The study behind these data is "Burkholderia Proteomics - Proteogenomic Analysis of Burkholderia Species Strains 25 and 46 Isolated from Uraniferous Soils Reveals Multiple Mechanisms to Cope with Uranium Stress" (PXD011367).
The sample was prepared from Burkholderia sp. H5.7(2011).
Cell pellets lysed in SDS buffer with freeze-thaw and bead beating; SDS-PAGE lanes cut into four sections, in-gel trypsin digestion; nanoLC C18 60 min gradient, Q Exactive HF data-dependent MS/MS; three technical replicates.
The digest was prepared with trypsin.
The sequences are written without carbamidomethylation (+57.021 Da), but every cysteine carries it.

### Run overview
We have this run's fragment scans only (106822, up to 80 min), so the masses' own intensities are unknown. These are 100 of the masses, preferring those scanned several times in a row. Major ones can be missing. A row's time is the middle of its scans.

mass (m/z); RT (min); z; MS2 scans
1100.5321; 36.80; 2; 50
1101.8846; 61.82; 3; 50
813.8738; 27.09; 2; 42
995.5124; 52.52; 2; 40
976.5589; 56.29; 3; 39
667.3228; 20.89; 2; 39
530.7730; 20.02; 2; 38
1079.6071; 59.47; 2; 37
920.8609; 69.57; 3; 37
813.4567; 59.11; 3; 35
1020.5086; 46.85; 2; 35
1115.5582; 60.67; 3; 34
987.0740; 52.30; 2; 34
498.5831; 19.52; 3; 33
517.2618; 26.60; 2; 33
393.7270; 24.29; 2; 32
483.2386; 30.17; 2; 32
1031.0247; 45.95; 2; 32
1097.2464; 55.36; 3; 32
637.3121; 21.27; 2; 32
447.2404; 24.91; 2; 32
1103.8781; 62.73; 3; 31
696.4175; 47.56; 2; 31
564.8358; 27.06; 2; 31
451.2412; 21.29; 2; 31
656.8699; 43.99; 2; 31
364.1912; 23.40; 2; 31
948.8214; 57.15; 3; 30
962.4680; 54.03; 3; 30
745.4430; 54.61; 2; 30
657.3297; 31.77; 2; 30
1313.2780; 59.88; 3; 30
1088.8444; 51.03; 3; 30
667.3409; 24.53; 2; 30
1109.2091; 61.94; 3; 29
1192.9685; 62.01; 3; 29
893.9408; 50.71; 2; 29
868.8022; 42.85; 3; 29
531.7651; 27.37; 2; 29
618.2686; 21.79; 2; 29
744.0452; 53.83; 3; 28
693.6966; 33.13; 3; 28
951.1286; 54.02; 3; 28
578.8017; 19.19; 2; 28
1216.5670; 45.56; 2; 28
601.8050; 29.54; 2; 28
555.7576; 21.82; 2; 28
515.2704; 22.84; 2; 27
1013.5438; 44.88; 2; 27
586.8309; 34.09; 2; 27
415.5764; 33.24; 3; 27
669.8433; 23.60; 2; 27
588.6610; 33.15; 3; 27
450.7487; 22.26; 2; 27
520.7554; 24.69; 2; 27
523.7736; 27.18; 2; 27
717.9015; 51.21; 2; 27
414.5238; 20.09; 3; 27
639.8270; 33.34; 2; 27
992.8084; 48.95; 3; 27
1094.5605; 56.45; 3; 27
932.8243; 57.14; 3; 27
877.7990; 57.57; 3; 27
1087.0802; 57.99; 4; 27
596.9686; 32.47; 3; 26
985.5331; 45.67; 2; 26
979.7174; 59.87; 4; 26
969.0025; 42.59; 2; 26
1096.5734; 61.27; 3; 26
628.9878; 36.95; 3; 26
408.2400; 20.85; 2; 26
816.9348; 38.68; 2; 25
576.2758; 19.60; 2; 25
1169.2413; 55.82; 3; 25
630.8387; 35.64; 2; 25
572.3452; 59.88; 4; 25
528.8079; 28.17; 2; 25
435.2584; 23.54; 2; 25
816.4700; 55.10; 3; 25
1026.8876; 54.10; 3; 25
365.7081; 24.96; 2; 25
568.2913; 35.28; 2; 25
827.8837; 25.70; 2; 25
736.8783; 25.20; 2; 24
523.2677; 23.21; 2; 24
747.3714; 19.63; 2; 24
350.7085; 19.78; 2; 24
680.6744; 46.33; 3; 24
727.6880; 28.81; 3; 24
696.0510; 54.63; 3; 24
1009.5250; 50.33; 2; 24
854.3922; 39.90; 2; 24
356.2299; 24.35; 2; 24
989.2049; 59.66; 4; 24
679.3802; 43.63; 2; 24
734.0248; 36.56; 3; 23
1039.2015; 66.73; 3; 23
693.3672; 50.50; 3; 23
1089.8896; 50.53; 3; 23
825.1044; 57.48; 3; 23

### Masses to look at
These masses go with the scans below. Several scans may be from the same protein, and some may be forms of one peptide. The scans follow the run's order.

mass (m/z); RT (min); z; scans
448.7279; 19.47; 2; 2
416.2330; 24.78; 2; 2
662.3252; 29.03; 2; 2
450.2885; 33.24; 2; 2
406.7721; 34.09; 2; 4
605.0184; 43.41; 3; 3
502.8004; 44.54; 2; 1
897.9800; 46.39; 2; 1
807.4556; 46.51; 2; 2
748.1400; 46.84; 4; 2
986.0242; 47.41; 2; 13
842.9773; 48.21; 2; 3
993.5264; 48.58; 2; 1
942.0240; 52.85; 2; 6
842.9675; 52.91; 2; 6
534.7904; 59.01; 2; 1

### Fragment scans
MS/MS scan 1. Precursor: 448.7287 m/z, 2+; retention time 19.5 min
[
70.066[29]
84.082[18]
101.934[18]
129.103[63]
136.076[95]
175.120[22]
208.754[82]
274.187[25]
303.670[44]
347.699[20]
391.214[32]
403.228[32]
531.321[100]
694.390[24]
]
Peak labels:
| m/z | ion |
|---|---|
| 84.082 | immonium K-NH3 |
| 136.076 | immonium Y |
| 175.120 | y1 |
| 274.187 | y2 |
| 347.699 | y5++ |
| 391.214 | y6++ |
| 403.228 | y3 |
| 531.321 | y4 |
| 694.390 | y5 |
Peptide: DSYKEVR
Certainty: confident, 99%

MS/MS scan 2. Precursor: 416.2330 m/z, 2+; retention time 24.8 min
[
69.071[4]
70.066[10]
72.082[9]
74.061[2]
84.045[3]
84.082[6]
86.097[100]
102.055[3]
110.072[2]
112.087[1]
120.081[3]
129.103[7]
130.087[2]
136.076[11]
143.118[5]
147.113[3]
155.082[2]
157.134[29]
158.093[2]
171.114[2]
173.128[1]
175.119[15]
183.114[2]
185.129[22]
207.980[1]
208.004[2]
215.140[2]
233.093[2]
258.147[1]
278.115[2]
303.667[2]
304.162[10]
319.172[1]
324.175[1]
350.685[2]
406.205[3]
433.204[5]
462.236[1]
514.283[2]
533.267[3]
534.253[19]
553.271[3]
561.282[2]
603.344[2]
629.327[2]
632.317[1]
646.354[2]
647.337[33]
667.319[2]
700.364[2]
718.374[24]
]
Peak labels:
| m/z | ion |
|---|---|
| 74.061 | immonium T |
| 84.045 | immonium E-H2O |
| 86.097 | immonium L/I |
| 102.055 | immonium E |
| 112.087 | immonium R-NH3 |
| 157.134 | a2 |
| 158.093 | y1-NH3 |
| 175.119 | y1 |
| 185.129 | b2 |
| 215.140 | internal LT |
| 304.162 | y2 |
| 324.175 | y5++ |
| 350.685 | y6-H2O++ |
| 433.204 | y3 |
| 534.253 | y4 |
| 629.327 | y5-H2O |
| 647.337 | y5 |
| 700.364 | y6-H2O |
| 718.374 | y6 |
Peptide: IALTEER
Certainty: confident, 99%
Probably co-isolated: YNFSSGR (2+), giving b2 278.115, y3 319.172, y4 406.205, y5 553.271, y6 667.319

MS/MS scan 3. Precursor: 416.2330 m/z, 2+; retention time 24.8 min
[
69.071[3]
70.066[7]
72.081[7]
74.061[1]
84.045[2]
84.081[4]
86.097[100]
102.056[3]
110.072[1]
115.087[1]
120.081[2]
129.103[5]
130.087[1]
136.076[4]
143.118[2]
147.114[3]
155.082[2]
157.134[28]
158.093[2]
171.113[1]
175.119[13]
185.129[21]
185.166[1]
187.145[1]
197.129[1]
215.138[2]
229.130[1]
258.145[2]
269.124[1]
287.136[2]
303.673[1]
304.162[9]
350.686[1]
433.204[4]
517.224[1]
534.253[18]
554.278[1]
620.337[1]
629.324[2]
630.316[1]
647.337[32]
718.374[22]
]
The same precursor as scan 2 and at about the same time. The peaks in common include scan 2's b2, y1, y2, y3, y4, y5 and y6.
Peak labels:
| m/z | ion |
|---|---|
| 74.061 | immonium T |
| 84.045 | immonium E-H2O |
| 86.097 | immonium L/I |
| 102.056 | immonium E |
| 157.134 | a2 |
| 158.093 | y1-NH3 |
| 175.119 | y1 |
| 185.129 | b2 |
| 187.145 | internal LT-CO |
| 197.129 | internal LT-H2O |
| 215.138 | internal LT |
| 287.136 | y2-NH3 |
| 304.162 | y2 |
| 350.686 | y6-H2O++ |
| 433.204 | y3 |
| 517.224 | y4-NH3 |
| 534.253 | y4 |
| 629.324 | y5-H2O |
| 630.316 | y5-NH3 |
| 647.337 | y5 |
| 718.374 | y6 |
Peptide: IALTEER
Certainty: confident, 99%

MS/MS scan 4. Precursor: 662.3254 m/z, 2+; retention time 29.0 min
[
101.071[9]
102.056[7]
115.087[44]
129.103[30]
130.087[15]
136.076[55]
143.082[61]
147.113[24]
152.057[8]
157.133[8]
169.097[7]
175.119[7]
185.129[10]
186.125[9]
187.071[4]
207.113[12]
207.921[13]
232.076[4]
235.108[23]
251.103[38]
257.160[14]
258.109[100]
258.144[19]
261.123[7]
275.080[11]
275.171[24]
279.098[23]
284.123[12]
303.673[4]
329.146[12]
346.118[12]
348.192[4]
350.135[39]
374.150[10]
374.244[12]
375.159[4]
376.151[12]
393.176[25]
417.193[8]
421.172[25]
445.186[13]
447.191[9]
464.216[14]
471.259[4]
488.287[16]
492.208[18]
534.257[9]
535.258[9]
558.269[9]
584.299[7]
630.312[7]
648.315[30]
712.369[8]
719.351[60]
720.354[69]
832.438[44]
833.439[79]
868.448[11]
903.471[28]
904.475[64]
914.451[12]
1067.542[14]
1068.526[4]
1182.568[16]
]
Peak labels:
| m/z | ion |
|---|---|
| 101.071 | immonium Q |
| 115.087 | a2 |
| 129.103 | y1-H2O |
| 130.087 | y1-NH3 |
| 136.076 | immonium Y |
| 143.082 | b2 |
| 147.113 | y1 |
| 157.133 | internal AL-CO |
| 185.129 | internal AL |
| 187.071 | internal AD |
| 207.113 | internal YA-CO |
| 232.076 | internal AC |
| 235.108 | internal YA |
| 251.103 | internal DY-CO |
| 257.160 | y2-H2O |
| 258.109 | b3 |
| 258.144 | y2-NH3 |
| 275.080 | internal CN |
| 275.171 | y2 |
| 279.098 | internal DY |
| 346.118 | internal ACN |
| 348.192 | internal YAL |
| 350.135 | internal ADY |
| 374.150 | internal CNV |
| 374.244 | y3 |
| 393.176 | a4 |
| 421.172 | b4 |
| 445.186 | internal ACNV |
| 464.216 | a5 |
| 471.259 | y4-NH3 |
| 488.287 | y4 |
| 492.208 | b5 |
| 648.315 | y5 |
| 719.351 | y6 |
| 832.438 | y7 |
| 903.471 | y8 |
Peptide: AADYALACNVQK
Certainty: confident, 99%

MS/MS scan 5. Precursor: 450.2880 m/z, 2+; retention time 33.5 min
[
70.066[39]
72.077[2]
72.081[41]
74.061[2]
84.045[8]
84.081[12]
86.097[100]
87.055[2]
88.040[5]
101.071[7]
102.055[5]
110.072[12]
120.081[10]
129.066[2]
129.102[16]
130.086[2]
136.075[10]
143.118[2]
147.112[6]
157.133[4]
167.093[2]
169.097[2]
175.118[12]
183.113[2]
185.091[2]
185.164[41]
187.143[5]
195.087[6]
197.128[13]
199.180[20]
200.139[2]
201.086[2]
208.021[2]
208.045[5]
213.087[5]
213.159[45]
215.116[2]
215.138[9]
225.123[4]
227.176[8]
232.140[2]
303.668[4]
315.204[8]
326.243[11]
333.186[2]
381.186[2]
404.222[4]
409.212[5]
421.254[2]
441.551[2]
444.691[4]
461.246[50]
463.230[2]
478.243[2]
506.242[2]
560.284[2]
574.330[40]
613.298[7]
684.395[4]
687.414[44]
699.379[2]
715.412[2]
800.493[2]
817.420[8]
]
Peak labels:
| m/z | ion |
|---|---|
| 72.081 | immonium V |
| 74.061 | immonium T |
| 86.097 | immonium L/I |
| 101.071 | internal GA-CO |
| 129.066 | internal GA |
| 175.118 | y1 |
| 185.164 | a2 |
| 199.180 | internal LL-CO |
| 213.159 | b2 |
| 215.116 | y2-NH3 |
| 227.176 | internal LL |
| 232.140 | y2 |
| 326.243 | b3 |
| 333.186 | y3 |
| 404.222 | y4 |
| 461.246 | y5 |
| 574.330 | y6 |
| 687.414 | y7 |
| 800.493 | y8 |
Peptide: VLLIGATGR
Certainty: confident, 99%

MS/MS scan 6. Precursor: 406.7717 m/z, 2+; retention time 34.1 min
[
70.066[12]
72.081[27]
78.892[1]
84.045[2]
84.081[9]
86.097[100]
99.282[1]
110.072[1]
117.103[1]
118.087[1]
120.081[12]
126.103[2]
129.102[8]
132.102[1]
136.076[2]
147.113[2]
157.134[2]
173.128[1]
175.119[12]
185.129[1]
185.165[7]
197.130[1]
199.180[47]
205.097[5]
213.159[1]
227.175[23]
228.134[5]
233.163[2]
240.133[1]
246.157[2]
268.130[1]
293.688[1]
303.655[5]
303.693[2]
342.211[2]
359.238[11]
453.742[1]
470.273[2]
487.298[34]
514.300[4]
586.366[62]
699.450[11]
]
Peak labels:
| m/z | ion |
|---|---|
| 72.081 | immonium V |
| 84.045 | immonium Q-NH3 |
| 86.097 | immonium L/I |
| 157.134 | internal LA-CO |
| 175.119 | y1 |
| 185.129 | internal LA |
| 185.165 | internal LV-CO |
| 199.180 | a2 |
| 213.159 | internal LV |
| 227.175 | b2 |
| 228.134 | internal VQ |
| 246.157 | y2 |
| 293.688 | y5++ |
| 342.211 | y3-NH3 |
| 359.238 | y3 |
| 470.273 | y4-NH3 |
| 487.298 | y4 |
| 586.366 | y5 |
| 699.450 | y6 |
Peptide: LLVQLAR
Certainty: probable, 90%

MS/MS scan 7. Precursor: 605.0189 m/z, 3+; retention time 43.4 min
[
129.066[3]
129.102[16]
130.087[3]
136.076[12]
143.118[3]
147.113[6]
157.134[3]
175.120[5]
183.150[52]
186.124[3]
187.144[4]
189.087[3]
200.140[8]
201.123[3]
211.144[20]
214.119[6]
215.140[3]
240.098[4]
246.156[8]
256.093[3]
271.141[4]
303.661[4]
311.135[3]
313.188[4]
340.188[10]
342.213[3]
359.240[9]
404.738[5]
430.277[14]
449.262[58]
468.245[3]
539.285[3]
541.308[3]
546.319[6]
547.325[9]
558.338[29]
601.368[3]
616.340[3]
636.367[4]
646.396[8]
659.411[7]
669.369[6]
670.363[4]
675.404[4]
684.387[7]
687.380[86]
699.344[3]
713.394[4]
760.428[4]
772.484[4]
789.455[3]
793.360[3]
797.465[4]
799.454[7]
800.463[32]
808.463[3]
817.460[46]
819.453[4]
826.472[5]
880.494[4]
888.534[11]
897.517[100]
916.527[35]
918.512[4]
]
Peak labels:
| m/z | ion |
|---|---|
| 183.150 | internal PI-CO |
| 187.144 | internal TI-CO |
| 211.144 | internal PI |
| 214.119 | internal VGG |
| 215.140 | internal TI |
| 246.156 | y2 |
| 271.141 | internal VGGG |
| 313.188 | internal QAL |
| 340.188 | internal PIE |
| 342.213 | y3-NH3 |
| 359.240 | y3 |
| 430.277 | y4 |
| 449.262 | y8++ |
| 468.245 | internal PIEQ |
| 539.285 | internal PIEQA |
| 541.308 | y5-NH3 |
| 547.325 | b5 |
| 558.338 | y5 |
| 646.396 | b6 |
| 669.369 | y6-H2O |
| 687.380 | y6 |
| 799.454 | b9-H2O |
| 800.463 | y7 |
| 817.460 | b9 |
| 880.494 | y8-NH3 |
| 888.534 | a10 |
| 897.517 | y8 |
| 916.527 | b10 |
Peptide: KTIGFVGGGVPIEQALRA
Certainty: confident, 99%

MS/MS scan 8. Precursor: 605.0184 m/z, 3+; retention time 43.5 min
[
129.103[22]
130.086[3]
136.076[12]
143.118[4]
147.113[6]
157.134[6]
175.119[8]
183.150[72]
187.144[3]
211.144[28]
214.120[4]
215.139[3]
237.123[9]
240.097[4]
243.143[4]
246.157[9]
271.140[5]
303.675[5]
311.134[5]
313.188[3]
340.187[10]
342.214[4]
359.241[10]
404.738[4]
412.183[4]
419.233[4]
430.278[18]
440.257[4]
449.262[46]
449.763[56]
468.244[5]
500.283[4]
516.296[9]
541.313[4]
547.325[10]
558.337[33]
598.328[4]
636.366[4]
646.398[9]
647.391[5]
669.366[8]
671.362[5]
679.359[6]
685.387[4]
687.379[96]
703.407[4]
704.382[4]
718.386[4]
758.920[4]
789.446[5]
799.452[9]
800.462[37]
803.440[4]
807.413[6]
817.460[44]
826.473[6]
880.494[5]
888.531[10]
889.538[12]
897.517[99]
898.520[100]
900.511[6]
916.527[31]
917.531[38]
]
Same precursor as scan 7 and at about the same time. The peaks in common include scan 7's y2, y3, y4, y5, y6, y7, y8 and y8++.
Peak labels:
| m/z | ion |
|---|---|
| 183.150 | internal PI-CO |
| 187.144 | internal TI-CO |
| 211.144 | internal PI |
| 214.120 | internal VGG |
| 215.139 | internal TI |
| 246.157 | y2 |
| 271.140 | internal VGGG |
| 313.188 | internal QAL |
| 340.187 | internal PIE |
| 342.214 | y3-NH3 |
| 359.241 | y3 |
| 419.233 | internal TIGF |
| 430.278 | y4 |
| 440.257 | y8-H2O++ |
| 449.262 | y8++ |
| 449.763 | b10-H2O++ |
| 468.244 | internal PIEQ |
| 541.313 | y5-NH3 |
| 547.325 | b5 |
| 558.337 | y5 |
| 646.398 | b6 |
| 669.366 | y6-H2O |
| 687.379 | y6 |
| 799.452 | b9-H2O |
| 800.462 | y7 |
| 817.460 | b9 |
| 880.494 | y8-NH3 |
| 888.531 | a10 |
| 897.517 | y8 |
| 898.520 | b10-H2O |
| 916.527 | b10 |
Peptide: KTIGFVGGGVPIEQALRA
Certainty: confident, 99%

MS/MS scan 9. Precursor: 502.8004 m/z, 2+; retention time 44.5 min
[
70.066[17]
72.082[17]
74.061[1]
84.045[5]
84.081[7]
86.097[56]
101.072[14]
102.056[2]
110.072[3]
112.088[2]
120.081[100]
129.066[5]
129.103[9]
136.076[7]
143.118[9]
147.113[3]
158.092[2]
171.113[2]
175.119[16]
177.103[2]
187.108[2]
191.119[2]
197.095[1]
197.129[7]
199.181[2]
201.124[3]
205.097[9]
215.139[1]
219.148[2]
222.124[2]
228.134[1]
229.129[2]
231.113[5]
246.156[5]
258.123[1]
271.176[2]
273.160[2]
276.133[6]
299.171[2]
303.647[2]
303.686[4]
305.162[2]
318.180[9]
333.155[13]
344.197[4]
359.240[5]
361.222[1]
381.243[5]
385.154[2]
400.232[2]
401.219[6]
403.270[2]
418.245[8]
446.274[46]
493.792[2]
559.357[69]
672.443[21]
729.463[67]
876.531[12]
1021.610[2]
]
Peak labels:
| m/z | ion |
|---|---|
| 86.097 | immonium L/I |
| 101.072 | a2 |
| 112.088 | immonium R-NH3 |
| 120.081 | immonium F |
| 129.066 | b2 |
| 143.118 | internal GL-CO |
| 158.092 | y1-NH3 |
| 171.113 | internal GL |
| 175.119 | y1 |
| 177.103 | internal FG-CO |
| 201.124 | internal LS |
| 205.097 | internal FG |
| 229.129 | y2-NH3 |
| 246.156 | y2 |
| 258.123 | b3-H2O |
| 271.176 | y5-H2O++ |
| 276.133 | b3 |
| 305.162 | a4 |
| 318.180 | internal FGL |
| 333.155 | b4 |
| 359.240 | y3 |
| 446.274 | y4 |
| 493.792 | precursor-H2O++ |
| 559.357 | y5 |
| 672.443 | y6 |
| 729.463 | y7 |
| 876.531 | y8 |
Peptide: GAFGLLSIAR
Certainty: confident, 99%

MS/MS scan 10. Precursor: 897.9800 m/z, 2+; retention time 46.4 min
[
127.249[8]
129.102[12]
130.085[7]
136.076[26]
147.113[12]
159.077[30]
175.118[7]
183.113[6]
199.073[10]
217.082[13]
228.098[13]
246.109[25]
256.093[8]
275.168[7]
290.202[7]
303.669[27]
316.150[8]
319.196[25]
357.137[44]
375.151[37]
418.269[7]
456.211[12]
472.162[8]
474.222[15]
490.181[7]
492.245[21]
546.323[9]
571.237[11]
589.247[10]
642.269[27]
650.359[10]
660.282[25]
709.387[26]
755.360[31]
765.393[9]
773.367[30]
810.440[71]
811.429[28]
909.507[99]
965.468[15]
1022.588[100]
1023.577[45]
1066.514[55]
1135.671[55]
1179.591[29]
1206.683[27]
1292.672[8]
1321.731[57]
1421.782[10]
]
Peak labels: none
Peptide: no peptide assigned

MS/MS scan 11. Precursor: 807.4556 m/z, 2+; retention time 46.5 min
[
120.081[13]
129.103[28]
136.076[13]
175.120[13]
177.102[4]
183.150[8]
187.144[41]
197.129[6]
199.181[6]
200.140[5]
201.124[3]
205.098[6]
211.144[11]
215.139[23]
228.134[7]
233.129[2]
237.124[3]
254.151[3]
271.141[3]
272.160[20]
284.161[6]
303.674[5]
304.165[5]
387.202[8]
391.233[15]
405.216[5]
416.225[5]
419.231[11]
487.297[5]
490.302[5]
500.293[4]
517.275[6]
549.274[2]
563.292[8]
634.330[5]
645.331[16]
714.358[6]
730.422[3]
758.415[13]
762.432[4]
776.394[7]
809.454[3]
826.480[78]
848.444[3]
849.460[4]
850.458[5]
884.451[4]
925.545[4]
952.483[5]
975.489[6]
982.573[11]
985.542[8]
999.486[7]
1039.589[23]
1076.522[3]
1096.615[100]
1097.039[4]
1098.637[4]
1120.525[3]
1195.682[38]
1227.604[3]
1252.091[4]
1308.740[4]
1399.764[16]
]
Peak labels:
| m/z | ion |
|---|---|
| 120.081 | immonium F |
| 175.120 | y1 |
| 177.102 | internal GF-CO |
| 183.150 | internal PI-CO |
| 187.144 | a2 |
| 197.129 | b2-H2O |
| 205.098 | internal GF |
| 211.144 | internal PI |
| 215.139 | b2 |
| 254.151 | b3-H2O |
| 271.141 | internal VGGG |
| 272.160 | b3 |
| 304.165 | internal GFV |
| 391.233 | a4 |
| 419.231 | b4 |
| 487.297 | y4 |
| 500.293 | b5-H2O |
| 809.454 | y7-NH3 |
| 826.480 | y7 |
| 925.545 | y8 |
| 982.573 | y9 |
| 1039.589 | y10 |
| 1096.615 | y11 |
| 1195.682 | y12 |
| 1399.764 | y14 |
Peptide: TIGFVGGGVPIEQALR
Certainty: confident, 99%

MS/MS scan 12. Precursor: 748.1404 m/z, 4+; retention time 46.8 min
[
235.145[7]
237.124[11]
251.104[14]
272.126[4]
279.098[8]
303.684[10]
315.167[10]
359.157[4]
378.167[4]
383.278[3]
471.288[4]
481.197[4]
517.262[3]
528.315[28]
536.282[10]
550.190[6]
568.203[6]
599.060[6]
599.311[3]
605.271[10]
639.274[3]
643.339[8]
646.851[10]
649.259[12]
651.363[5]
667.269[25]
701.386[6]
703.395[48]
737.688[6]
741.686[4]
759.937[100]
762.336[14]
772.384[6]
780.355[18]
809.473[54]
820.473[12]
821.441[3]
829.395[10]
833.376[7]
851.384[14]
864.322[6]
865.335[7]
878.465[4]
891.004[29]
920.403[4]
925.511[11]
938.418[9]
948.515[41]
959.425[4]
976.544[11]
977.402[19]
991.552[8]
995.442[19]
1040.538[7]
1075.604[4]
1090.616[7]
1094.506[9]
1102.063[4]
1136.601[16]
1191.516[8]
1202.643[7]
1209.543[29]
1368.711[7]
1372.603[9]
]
Peak labels:
| m/z | ion |
|---|---|
| 251.104 | internal DY-CO |
| 272.126 | internal GVD |
| 279.098 | internal DY |
| 315.167 | internal ASGV |
| 359.157 | internal SGVD |
| 378.167 | internal VDY |
| 383.278 | internal ILR |
| 550.190 | b5-H2O |
| 568.203 | b5 |
| 605.271 | b12++ |
| 639.274 | a6 |
| 646.851 | y13++ |
| 649.259 | b6-H2O |
| 667.269 | b6 |
| 703.395 | y14++ |
| 759.937 | y15++ |
| 762.336 | b7-H2O |
| 772.384 | y8 |
| 780.355 | b7 |
| 809.473 | y16++ |
| 833.376 | b8-H2O |
| 851.384 | b8 |
| 891.004 | y17++ |
| 920.403 | b9-H2O |
| 938.418 | b9 |
| 948.515 | y18++ |
| 995.442 | b10 |
| 1094.506 | b11 |
| 1136.601 | y12 |
| 1191.516 | b12-H2O |
| 1209.543 | b12 |
| 1372.603 | b13 |
Peptide: EGD[Methyl]DHVIASGVDYVILRPGPLADEPGVGK
Certainty: unlikely, 35%
Other contenders: EGDD[Methyl]HVIASGVDYVILRPGPLADEPGVGK (unlikely, 35%); E[Methyl]GDDHVIASGVDYVILRPGPLADEPGVGK (unlikely, 20%)
The fragments leave the site open.

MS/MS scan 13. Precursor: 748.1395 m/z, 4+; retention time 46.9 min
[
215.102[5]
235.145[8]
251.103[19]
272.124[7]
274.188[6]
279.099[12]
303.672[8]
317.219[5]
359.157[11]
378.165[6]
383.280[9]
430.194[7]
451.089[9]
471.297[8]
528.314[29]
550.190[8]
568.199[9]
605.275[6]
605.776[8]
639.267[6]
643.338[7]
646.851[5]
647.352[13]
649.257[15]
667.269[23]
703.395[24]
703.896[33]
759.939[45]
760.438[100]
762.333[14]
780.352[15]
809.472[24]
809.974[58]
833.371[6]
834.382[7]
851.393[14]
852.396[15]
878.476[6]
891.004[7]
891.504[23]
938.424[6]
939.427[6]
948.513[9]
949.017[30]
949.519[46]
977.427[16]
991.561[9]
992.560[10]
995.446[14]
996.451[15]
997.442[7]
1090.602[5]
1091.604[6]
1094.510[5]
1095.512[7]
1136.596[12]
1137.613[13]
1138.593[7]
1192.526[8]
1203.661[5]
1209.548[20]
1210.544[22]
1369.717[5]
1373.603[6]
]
Peak labels:
| m/z | ion |
|---|---|
| 272.124 | internal GVD |
| 359.157 | internal SGVD |
| 378.165 | internal VDY |
| 383.280 | internal ILR |
| 550.190 | b5-H2O |
| 568.199 | b5 |
| 605.275 | b12++ |
| 605.776 | b12++ iso1 |
| 646.851 | y13++ |
| 649.257 | b6-H2O |
| 667.269 | b6 |
| 703.395 | y14++ |
| 703.896 | y14++ iso1 |
| 759.939 | y15++ |
| 780.352 | b7 |
| 809.472 | y16++ |
| 851.393 | b8 |
| 891.004 | y17++ |
| 938.424 | b9 |
| 939.427 | b9 iso1 |
| 948.513 | y18++ |
| 977.427 | b10-H2O |
| 995.446 | b10 |
| 996.451 | b10 iso1 |
| 1094.510 | b11 |
| 1136.596 | y12 |
| 1209.548 | b12 |
| 1210.544 | b12 iso1 |
Peptide: EGD[Methyl]DHVIASGVDYVILRPGPLADEPGVGK
Certainty: unlikely, 15%
Other contenders: EGDD[Methyl]HVIASGVDYVILRPGPLADEPGVGK (unlikely, 15%); E[Methyl]GDDHVIASGVDYVILRPGPLADEPGVGK (unlikely, 10%)
The fragments leave the site open.

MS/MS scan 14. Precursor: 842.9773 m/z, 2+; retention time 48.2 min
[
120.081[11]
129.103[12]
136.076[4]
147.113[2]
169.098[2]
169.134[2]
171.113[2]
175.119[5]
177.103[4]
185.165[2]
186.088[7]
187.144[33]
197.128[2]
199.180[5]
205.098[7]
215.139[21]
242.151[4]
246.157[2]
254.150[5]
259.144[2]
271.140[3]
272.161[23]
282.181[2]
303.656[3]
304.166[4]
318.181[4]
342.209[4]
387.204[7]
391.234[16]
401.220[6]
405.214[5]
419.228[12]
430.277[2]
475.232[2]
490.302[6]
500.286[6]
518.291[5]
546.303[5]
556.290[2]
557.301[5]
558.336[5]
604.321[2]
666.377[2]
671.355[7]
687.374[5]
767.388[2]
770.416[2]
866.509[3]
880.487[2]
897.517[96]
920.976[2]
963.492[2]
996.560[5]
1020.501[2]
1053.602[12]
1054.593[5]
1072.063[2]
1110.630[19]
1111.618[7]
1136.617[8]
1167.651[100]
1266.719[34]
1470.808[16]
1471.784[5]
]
Compared with scan 11, this peptide measures about 71.04 Da heavier. Recurring here: that scan's b2, b3 and b4. Shifted by that mass: scan 11's y1 to 246.157 (y2 here), y4 to 558.336 (y5 here), y7 to 897.517 (y8 here), y9 to 1053.602 (y10 here), y10 to 1110.630 (y11 here).
Peak labels:
| m/z | ion |
|---|---|
| 120.081 | immonium F |
| 171.113 | internal IG |
| 177.103 | internal GF-CO |
| 187.144 | a2 |
| 197.128 | b2-H2O |
| 205.098 | internal GF |
| 215.139 | b2 |
| 246.157 | y2 |
| 254.150 | b3-H2O |
| 271.140 | internal VGGG |
| 272.161 | b3 |
| 304.166 | internal GFV |
| 318.181 | internal IGF |
| 391.234 | a4 |
| 401.220 | b4-H2O |
| 419.228 | b4 |
| 430.277 | y4 |
| 500.286 | b5-H2O |
| 558.336 | y5 |
| 671.355 | b8-H2O |
| 687.374 | y6 |
| 770.416 | b9-H2O |
| 880.487 | y8-NH3 |
| 897.517 | y8 |
| 1053.602 | y10 |
| 1110.630 | y11 |
| 1167.651 | y12 |
| 1266.719 | y13 |
| 1470.808 | y15 |
Peptide: TIGFVGGGVPIEQALRA
Certainty: confident, 99%

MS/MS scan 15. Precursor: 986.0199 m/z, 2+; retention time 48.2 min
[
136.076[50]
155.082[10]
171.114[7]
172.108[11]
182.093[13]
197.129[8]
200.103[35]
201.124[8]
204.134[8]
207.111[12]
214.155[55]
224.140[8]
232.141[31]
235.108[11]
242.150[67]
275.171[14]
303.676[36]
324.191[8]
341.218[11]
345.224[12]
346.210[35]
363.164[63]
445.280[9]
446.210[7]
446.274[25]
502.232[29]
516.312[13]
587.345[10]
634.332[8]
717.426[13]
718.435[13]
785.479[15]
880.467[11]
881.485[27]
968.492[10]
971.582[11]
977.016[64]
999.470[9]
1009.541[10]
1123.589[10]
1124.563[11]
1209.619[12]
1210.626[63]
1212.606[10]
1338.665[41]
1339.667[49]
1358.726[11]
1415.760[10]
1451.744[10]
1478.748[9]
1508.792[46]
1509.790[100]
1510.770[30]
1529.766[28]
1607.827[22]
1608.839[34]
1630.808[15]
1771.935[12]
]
Peak labels: none
Peptide: unidentified
Some peaks fit a peptide that may have been co-isolated: QIVTNGGEEASVVVAAVAAGK (2+), giving y2 204.134, b2 242.150, y3 275.171, b3 341.218, y4 346.210, y5 445.280, y6 516.312, y11 971.582, b10 999.470

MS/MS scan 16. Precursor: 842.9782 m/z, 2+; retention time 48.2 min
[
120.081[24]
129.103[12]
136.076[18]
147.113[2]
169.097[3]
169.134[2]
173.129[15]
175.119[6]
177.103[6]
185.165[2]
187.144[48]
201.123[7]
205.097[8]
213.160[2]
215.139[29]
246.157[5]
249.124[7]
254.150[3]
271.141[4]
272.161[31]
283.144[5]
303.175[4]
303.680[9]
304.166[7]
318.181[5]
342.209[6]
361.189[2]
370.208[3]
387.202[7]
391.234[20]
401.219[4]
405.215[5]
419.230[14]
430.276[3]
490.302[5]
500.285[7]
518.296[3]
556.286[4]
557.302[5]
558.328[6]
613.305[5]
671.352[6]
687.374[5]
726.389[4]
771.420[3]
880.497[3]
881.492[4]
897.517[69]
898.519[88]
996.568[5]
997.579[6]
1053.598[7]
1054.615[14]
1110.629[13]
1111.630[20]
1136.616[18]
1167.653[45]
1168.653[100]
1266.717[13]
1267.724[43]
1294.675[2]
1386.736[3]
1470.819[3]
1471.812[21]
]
Same precursor as scan 14 and at about the same time. Shared peaks include scan 14's y5, y6, y8, y10, y11, y12, y13 and y15.
Peak labels:
| m/z | ion |
|---|---|
| 120.081 | immonium F |
| 177.103 | internal GF-CO |
| 187.144 | a2 |
| 205.097 | internal GF |
| 215.139 | b2 |
| 246.157 | y2 |
| 254.150 | b3-H2O |
| 271.141 | internal VGGG |
| 272.161 | b3 |
| 304.166 | internal GFV |
| 318.181 | internal IGF |
| 342.209 | y3-NH3 |
| 361.189 | internal GFVG |
| 391.234 | a4 |
| 401.219 | b4-H2O |
| 419.230 | b4 |
| 430.276 | y4 |
| 490.302 | a5 |
| 500.285 | b5-H2O |
| 518.296 | b5 |
| 557.302 | b6-H2O |
| 558.328 | y5 |
| 671.352 | b8-H2O |
| 687.374 | y6 |
| 880.497 | y8-NH3 |
| 897.517 | y8 |
| 996.568 | y9 |
| 1053.598 | y10 |
| 1110.629 | y11 |
| 1167.653 | y12 |
| 1266.717 | y13 |
| 1470.819 | y15 |
Peptide: TIGFVGGGVPIEQALRA
Certainty: confident, 99%

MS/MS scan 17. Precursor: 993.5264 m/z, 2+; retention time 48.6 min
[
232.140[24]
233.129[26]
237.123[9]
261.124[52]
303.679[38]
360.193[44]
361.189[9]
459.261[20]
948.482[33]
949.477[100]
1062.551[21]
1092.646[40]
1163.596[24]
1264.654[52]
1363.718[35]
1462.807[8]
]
Peak labels: none
Peptide: no reliable match

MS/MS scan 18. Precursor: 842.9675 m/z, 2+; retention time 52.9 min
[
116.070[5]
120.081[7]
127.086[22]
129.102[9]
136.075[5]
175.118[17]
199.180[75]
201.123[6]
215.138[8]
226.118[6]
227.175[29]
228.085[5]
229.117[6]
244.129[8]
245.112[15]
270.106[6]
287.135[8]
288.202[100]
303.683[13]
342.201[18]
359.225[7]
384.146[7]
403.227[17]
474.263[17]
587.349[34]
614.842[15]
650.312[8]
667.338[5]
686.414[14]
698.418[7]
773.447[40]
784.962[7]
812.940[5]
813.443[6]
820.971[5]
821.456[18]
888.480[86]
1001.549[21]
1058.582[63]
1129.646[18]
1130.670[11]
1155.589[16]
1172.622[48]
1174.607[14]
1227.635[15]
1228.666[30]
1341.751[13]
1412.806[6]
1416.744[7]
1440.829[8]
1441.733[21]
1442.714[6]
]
Peak labels: none
Peptide: no confident match

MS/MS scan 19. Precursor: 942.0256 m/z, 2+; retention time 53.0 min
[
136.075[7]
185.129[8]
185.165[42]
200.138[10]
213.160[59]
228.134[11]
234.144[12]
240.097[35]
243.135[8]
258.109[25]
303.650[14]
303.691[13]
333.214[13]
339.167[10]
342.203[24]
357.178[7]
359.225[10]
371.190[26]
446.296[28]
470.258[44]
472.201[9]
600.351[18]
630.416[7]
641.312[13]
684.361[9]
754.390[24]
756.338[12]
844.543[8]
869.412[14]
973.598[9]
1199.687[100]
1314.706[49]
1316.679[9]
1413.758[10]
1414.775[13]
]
Peak labels:
| m/z | ion |
|---|---|
| 185.129 | internal LA |
| 185.165 | a2 |
| 200.138 | internal QV-CO |
| 213.160 | b2 |
| 228.134 | internal QV |
| 234.144 | y2 |
| 240.097 | internal EQ-H2O |
| 243.135 | internal LE |
| 258.109 | internal EQ |
| 333.214 | y3 |
| 339.167 | internal EQV-H2O |
| 342.203 | b3 |
| 357.178 | internal EQV |
| 371.190 | internal LEQ |
| 446.296 | y4 |
| 470.258 | b4 |
| 472.201 | internal EQVD |
| 600.351 | y11++ |
| 630.416 | y6 |
| 641.312 | internal PEETLA |
| 684.361 | b6 |
| 844.543 | y8 |
| 973.598 | y9 |
| 1199.687 | y11 |
| 1314.706 | y12 |
| 1413.758 | y13 |
Peptide: VLEQVDPEETLAIIVSK
Certainty: confident, 99%

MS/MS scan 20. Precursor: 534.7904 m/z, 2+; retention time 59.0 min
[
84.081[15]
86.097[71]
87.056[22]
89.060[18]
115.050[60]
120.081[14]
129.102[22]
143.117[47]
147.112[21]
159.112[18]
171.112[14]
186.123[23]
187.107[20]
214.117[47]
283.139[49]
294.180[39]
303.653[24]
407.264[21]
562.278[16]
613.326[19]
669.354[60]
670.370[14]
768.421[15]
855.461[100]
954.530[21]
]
Peak labels:
| m/z | ion |
|---|---|
| 84.081 | immonium K-NH3 |
| 86.097 | immonium L/I |
| 87.056 | a1 |
| 120.081 | immonium F |
| 129.102 | y1-H2O |
| 147.112 | y1 |
| 159.112 | internal VS-CO |
| 186.123 | a2 |
| 187.107 | internal VS |
| 214.117 | b2 |
| 283.139 | b3-H2O |
| 294.180 | y2 |
| 407.264 | y3 |
| 669.354 | y5 |
| 768.421 | y6 |
| 855.461 | y7 |
| 954.530 | y8 |
Peptide: NVSVFDLFK
Certainty: confident, 99%

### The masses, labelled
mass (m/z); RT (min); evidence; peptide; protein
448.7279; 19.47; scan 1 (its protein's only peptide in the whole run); DSYKEVR; secE (rests on one peptide)
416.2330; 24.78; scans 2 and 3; IALTEER; NAD-dependent dehydratase (A0AB73G6A1)
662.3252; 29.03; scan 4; AADYALACNVQK; NAD-dependent dehydratase (A0AB73G6A1)
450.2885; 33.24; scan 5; VLLIGATGR; NAD-dependent dehydratase (A0AB73G6A1)
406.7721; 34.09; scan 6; LLVQLAR; a variant or close relative of pgi
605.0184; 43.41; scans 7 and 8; KTIGFVGGGVPIEQALRA; NAD-dependent dehydratase (A0AB73G6A1)
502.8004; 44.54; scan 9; GAFGLLSIAR; cepR
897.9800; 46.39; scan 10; unknown; -
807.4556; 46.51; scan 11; TIGFVGGGVPIEQALR; NAD-dependent dehydratase (A0AB73G6A1)
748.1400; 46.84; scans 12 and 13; EGD[Methyl]DHVIASGVDYVILRPGPLADEPGVGK (site uncertain); NAD-dependent dehydratase (A0AB73G6A1)
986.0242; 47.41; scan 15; unknown; -
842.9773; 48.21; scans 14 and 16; TIGFVGGGVPIEQALRA; NAD-dependent dehydratase (A0AB73G6A1)
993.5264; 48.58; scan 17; unknown; -
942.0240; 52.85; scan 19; VLEQVDPEETLAIIVSK; pgi
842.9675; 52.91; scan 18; unknown; -
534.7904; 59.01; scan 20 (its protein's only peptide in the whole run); NVSVFDLFK; L-serine dehydratase (A0AA88Z302) (rests on one peptide)

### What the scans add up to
- Scans 2, 3, 4, 5, 7, 8, 11, 12, 14 and 16: 7 peptides of NAD-dependent dehydratase (WJ53_02145, A0AB73G6A1, Burkholderia ubonensis). These scans cover residues 5-13, 91-102, 130-165 and 192-209 of its 209 residues. Scan 13 may belong here too.
- Scans 6 and 19: 2 peptides of Glucose-6-phosphate isomerase (pgi, A0AA40UZ99, Burkholderia ubonensis) or of its close relatives.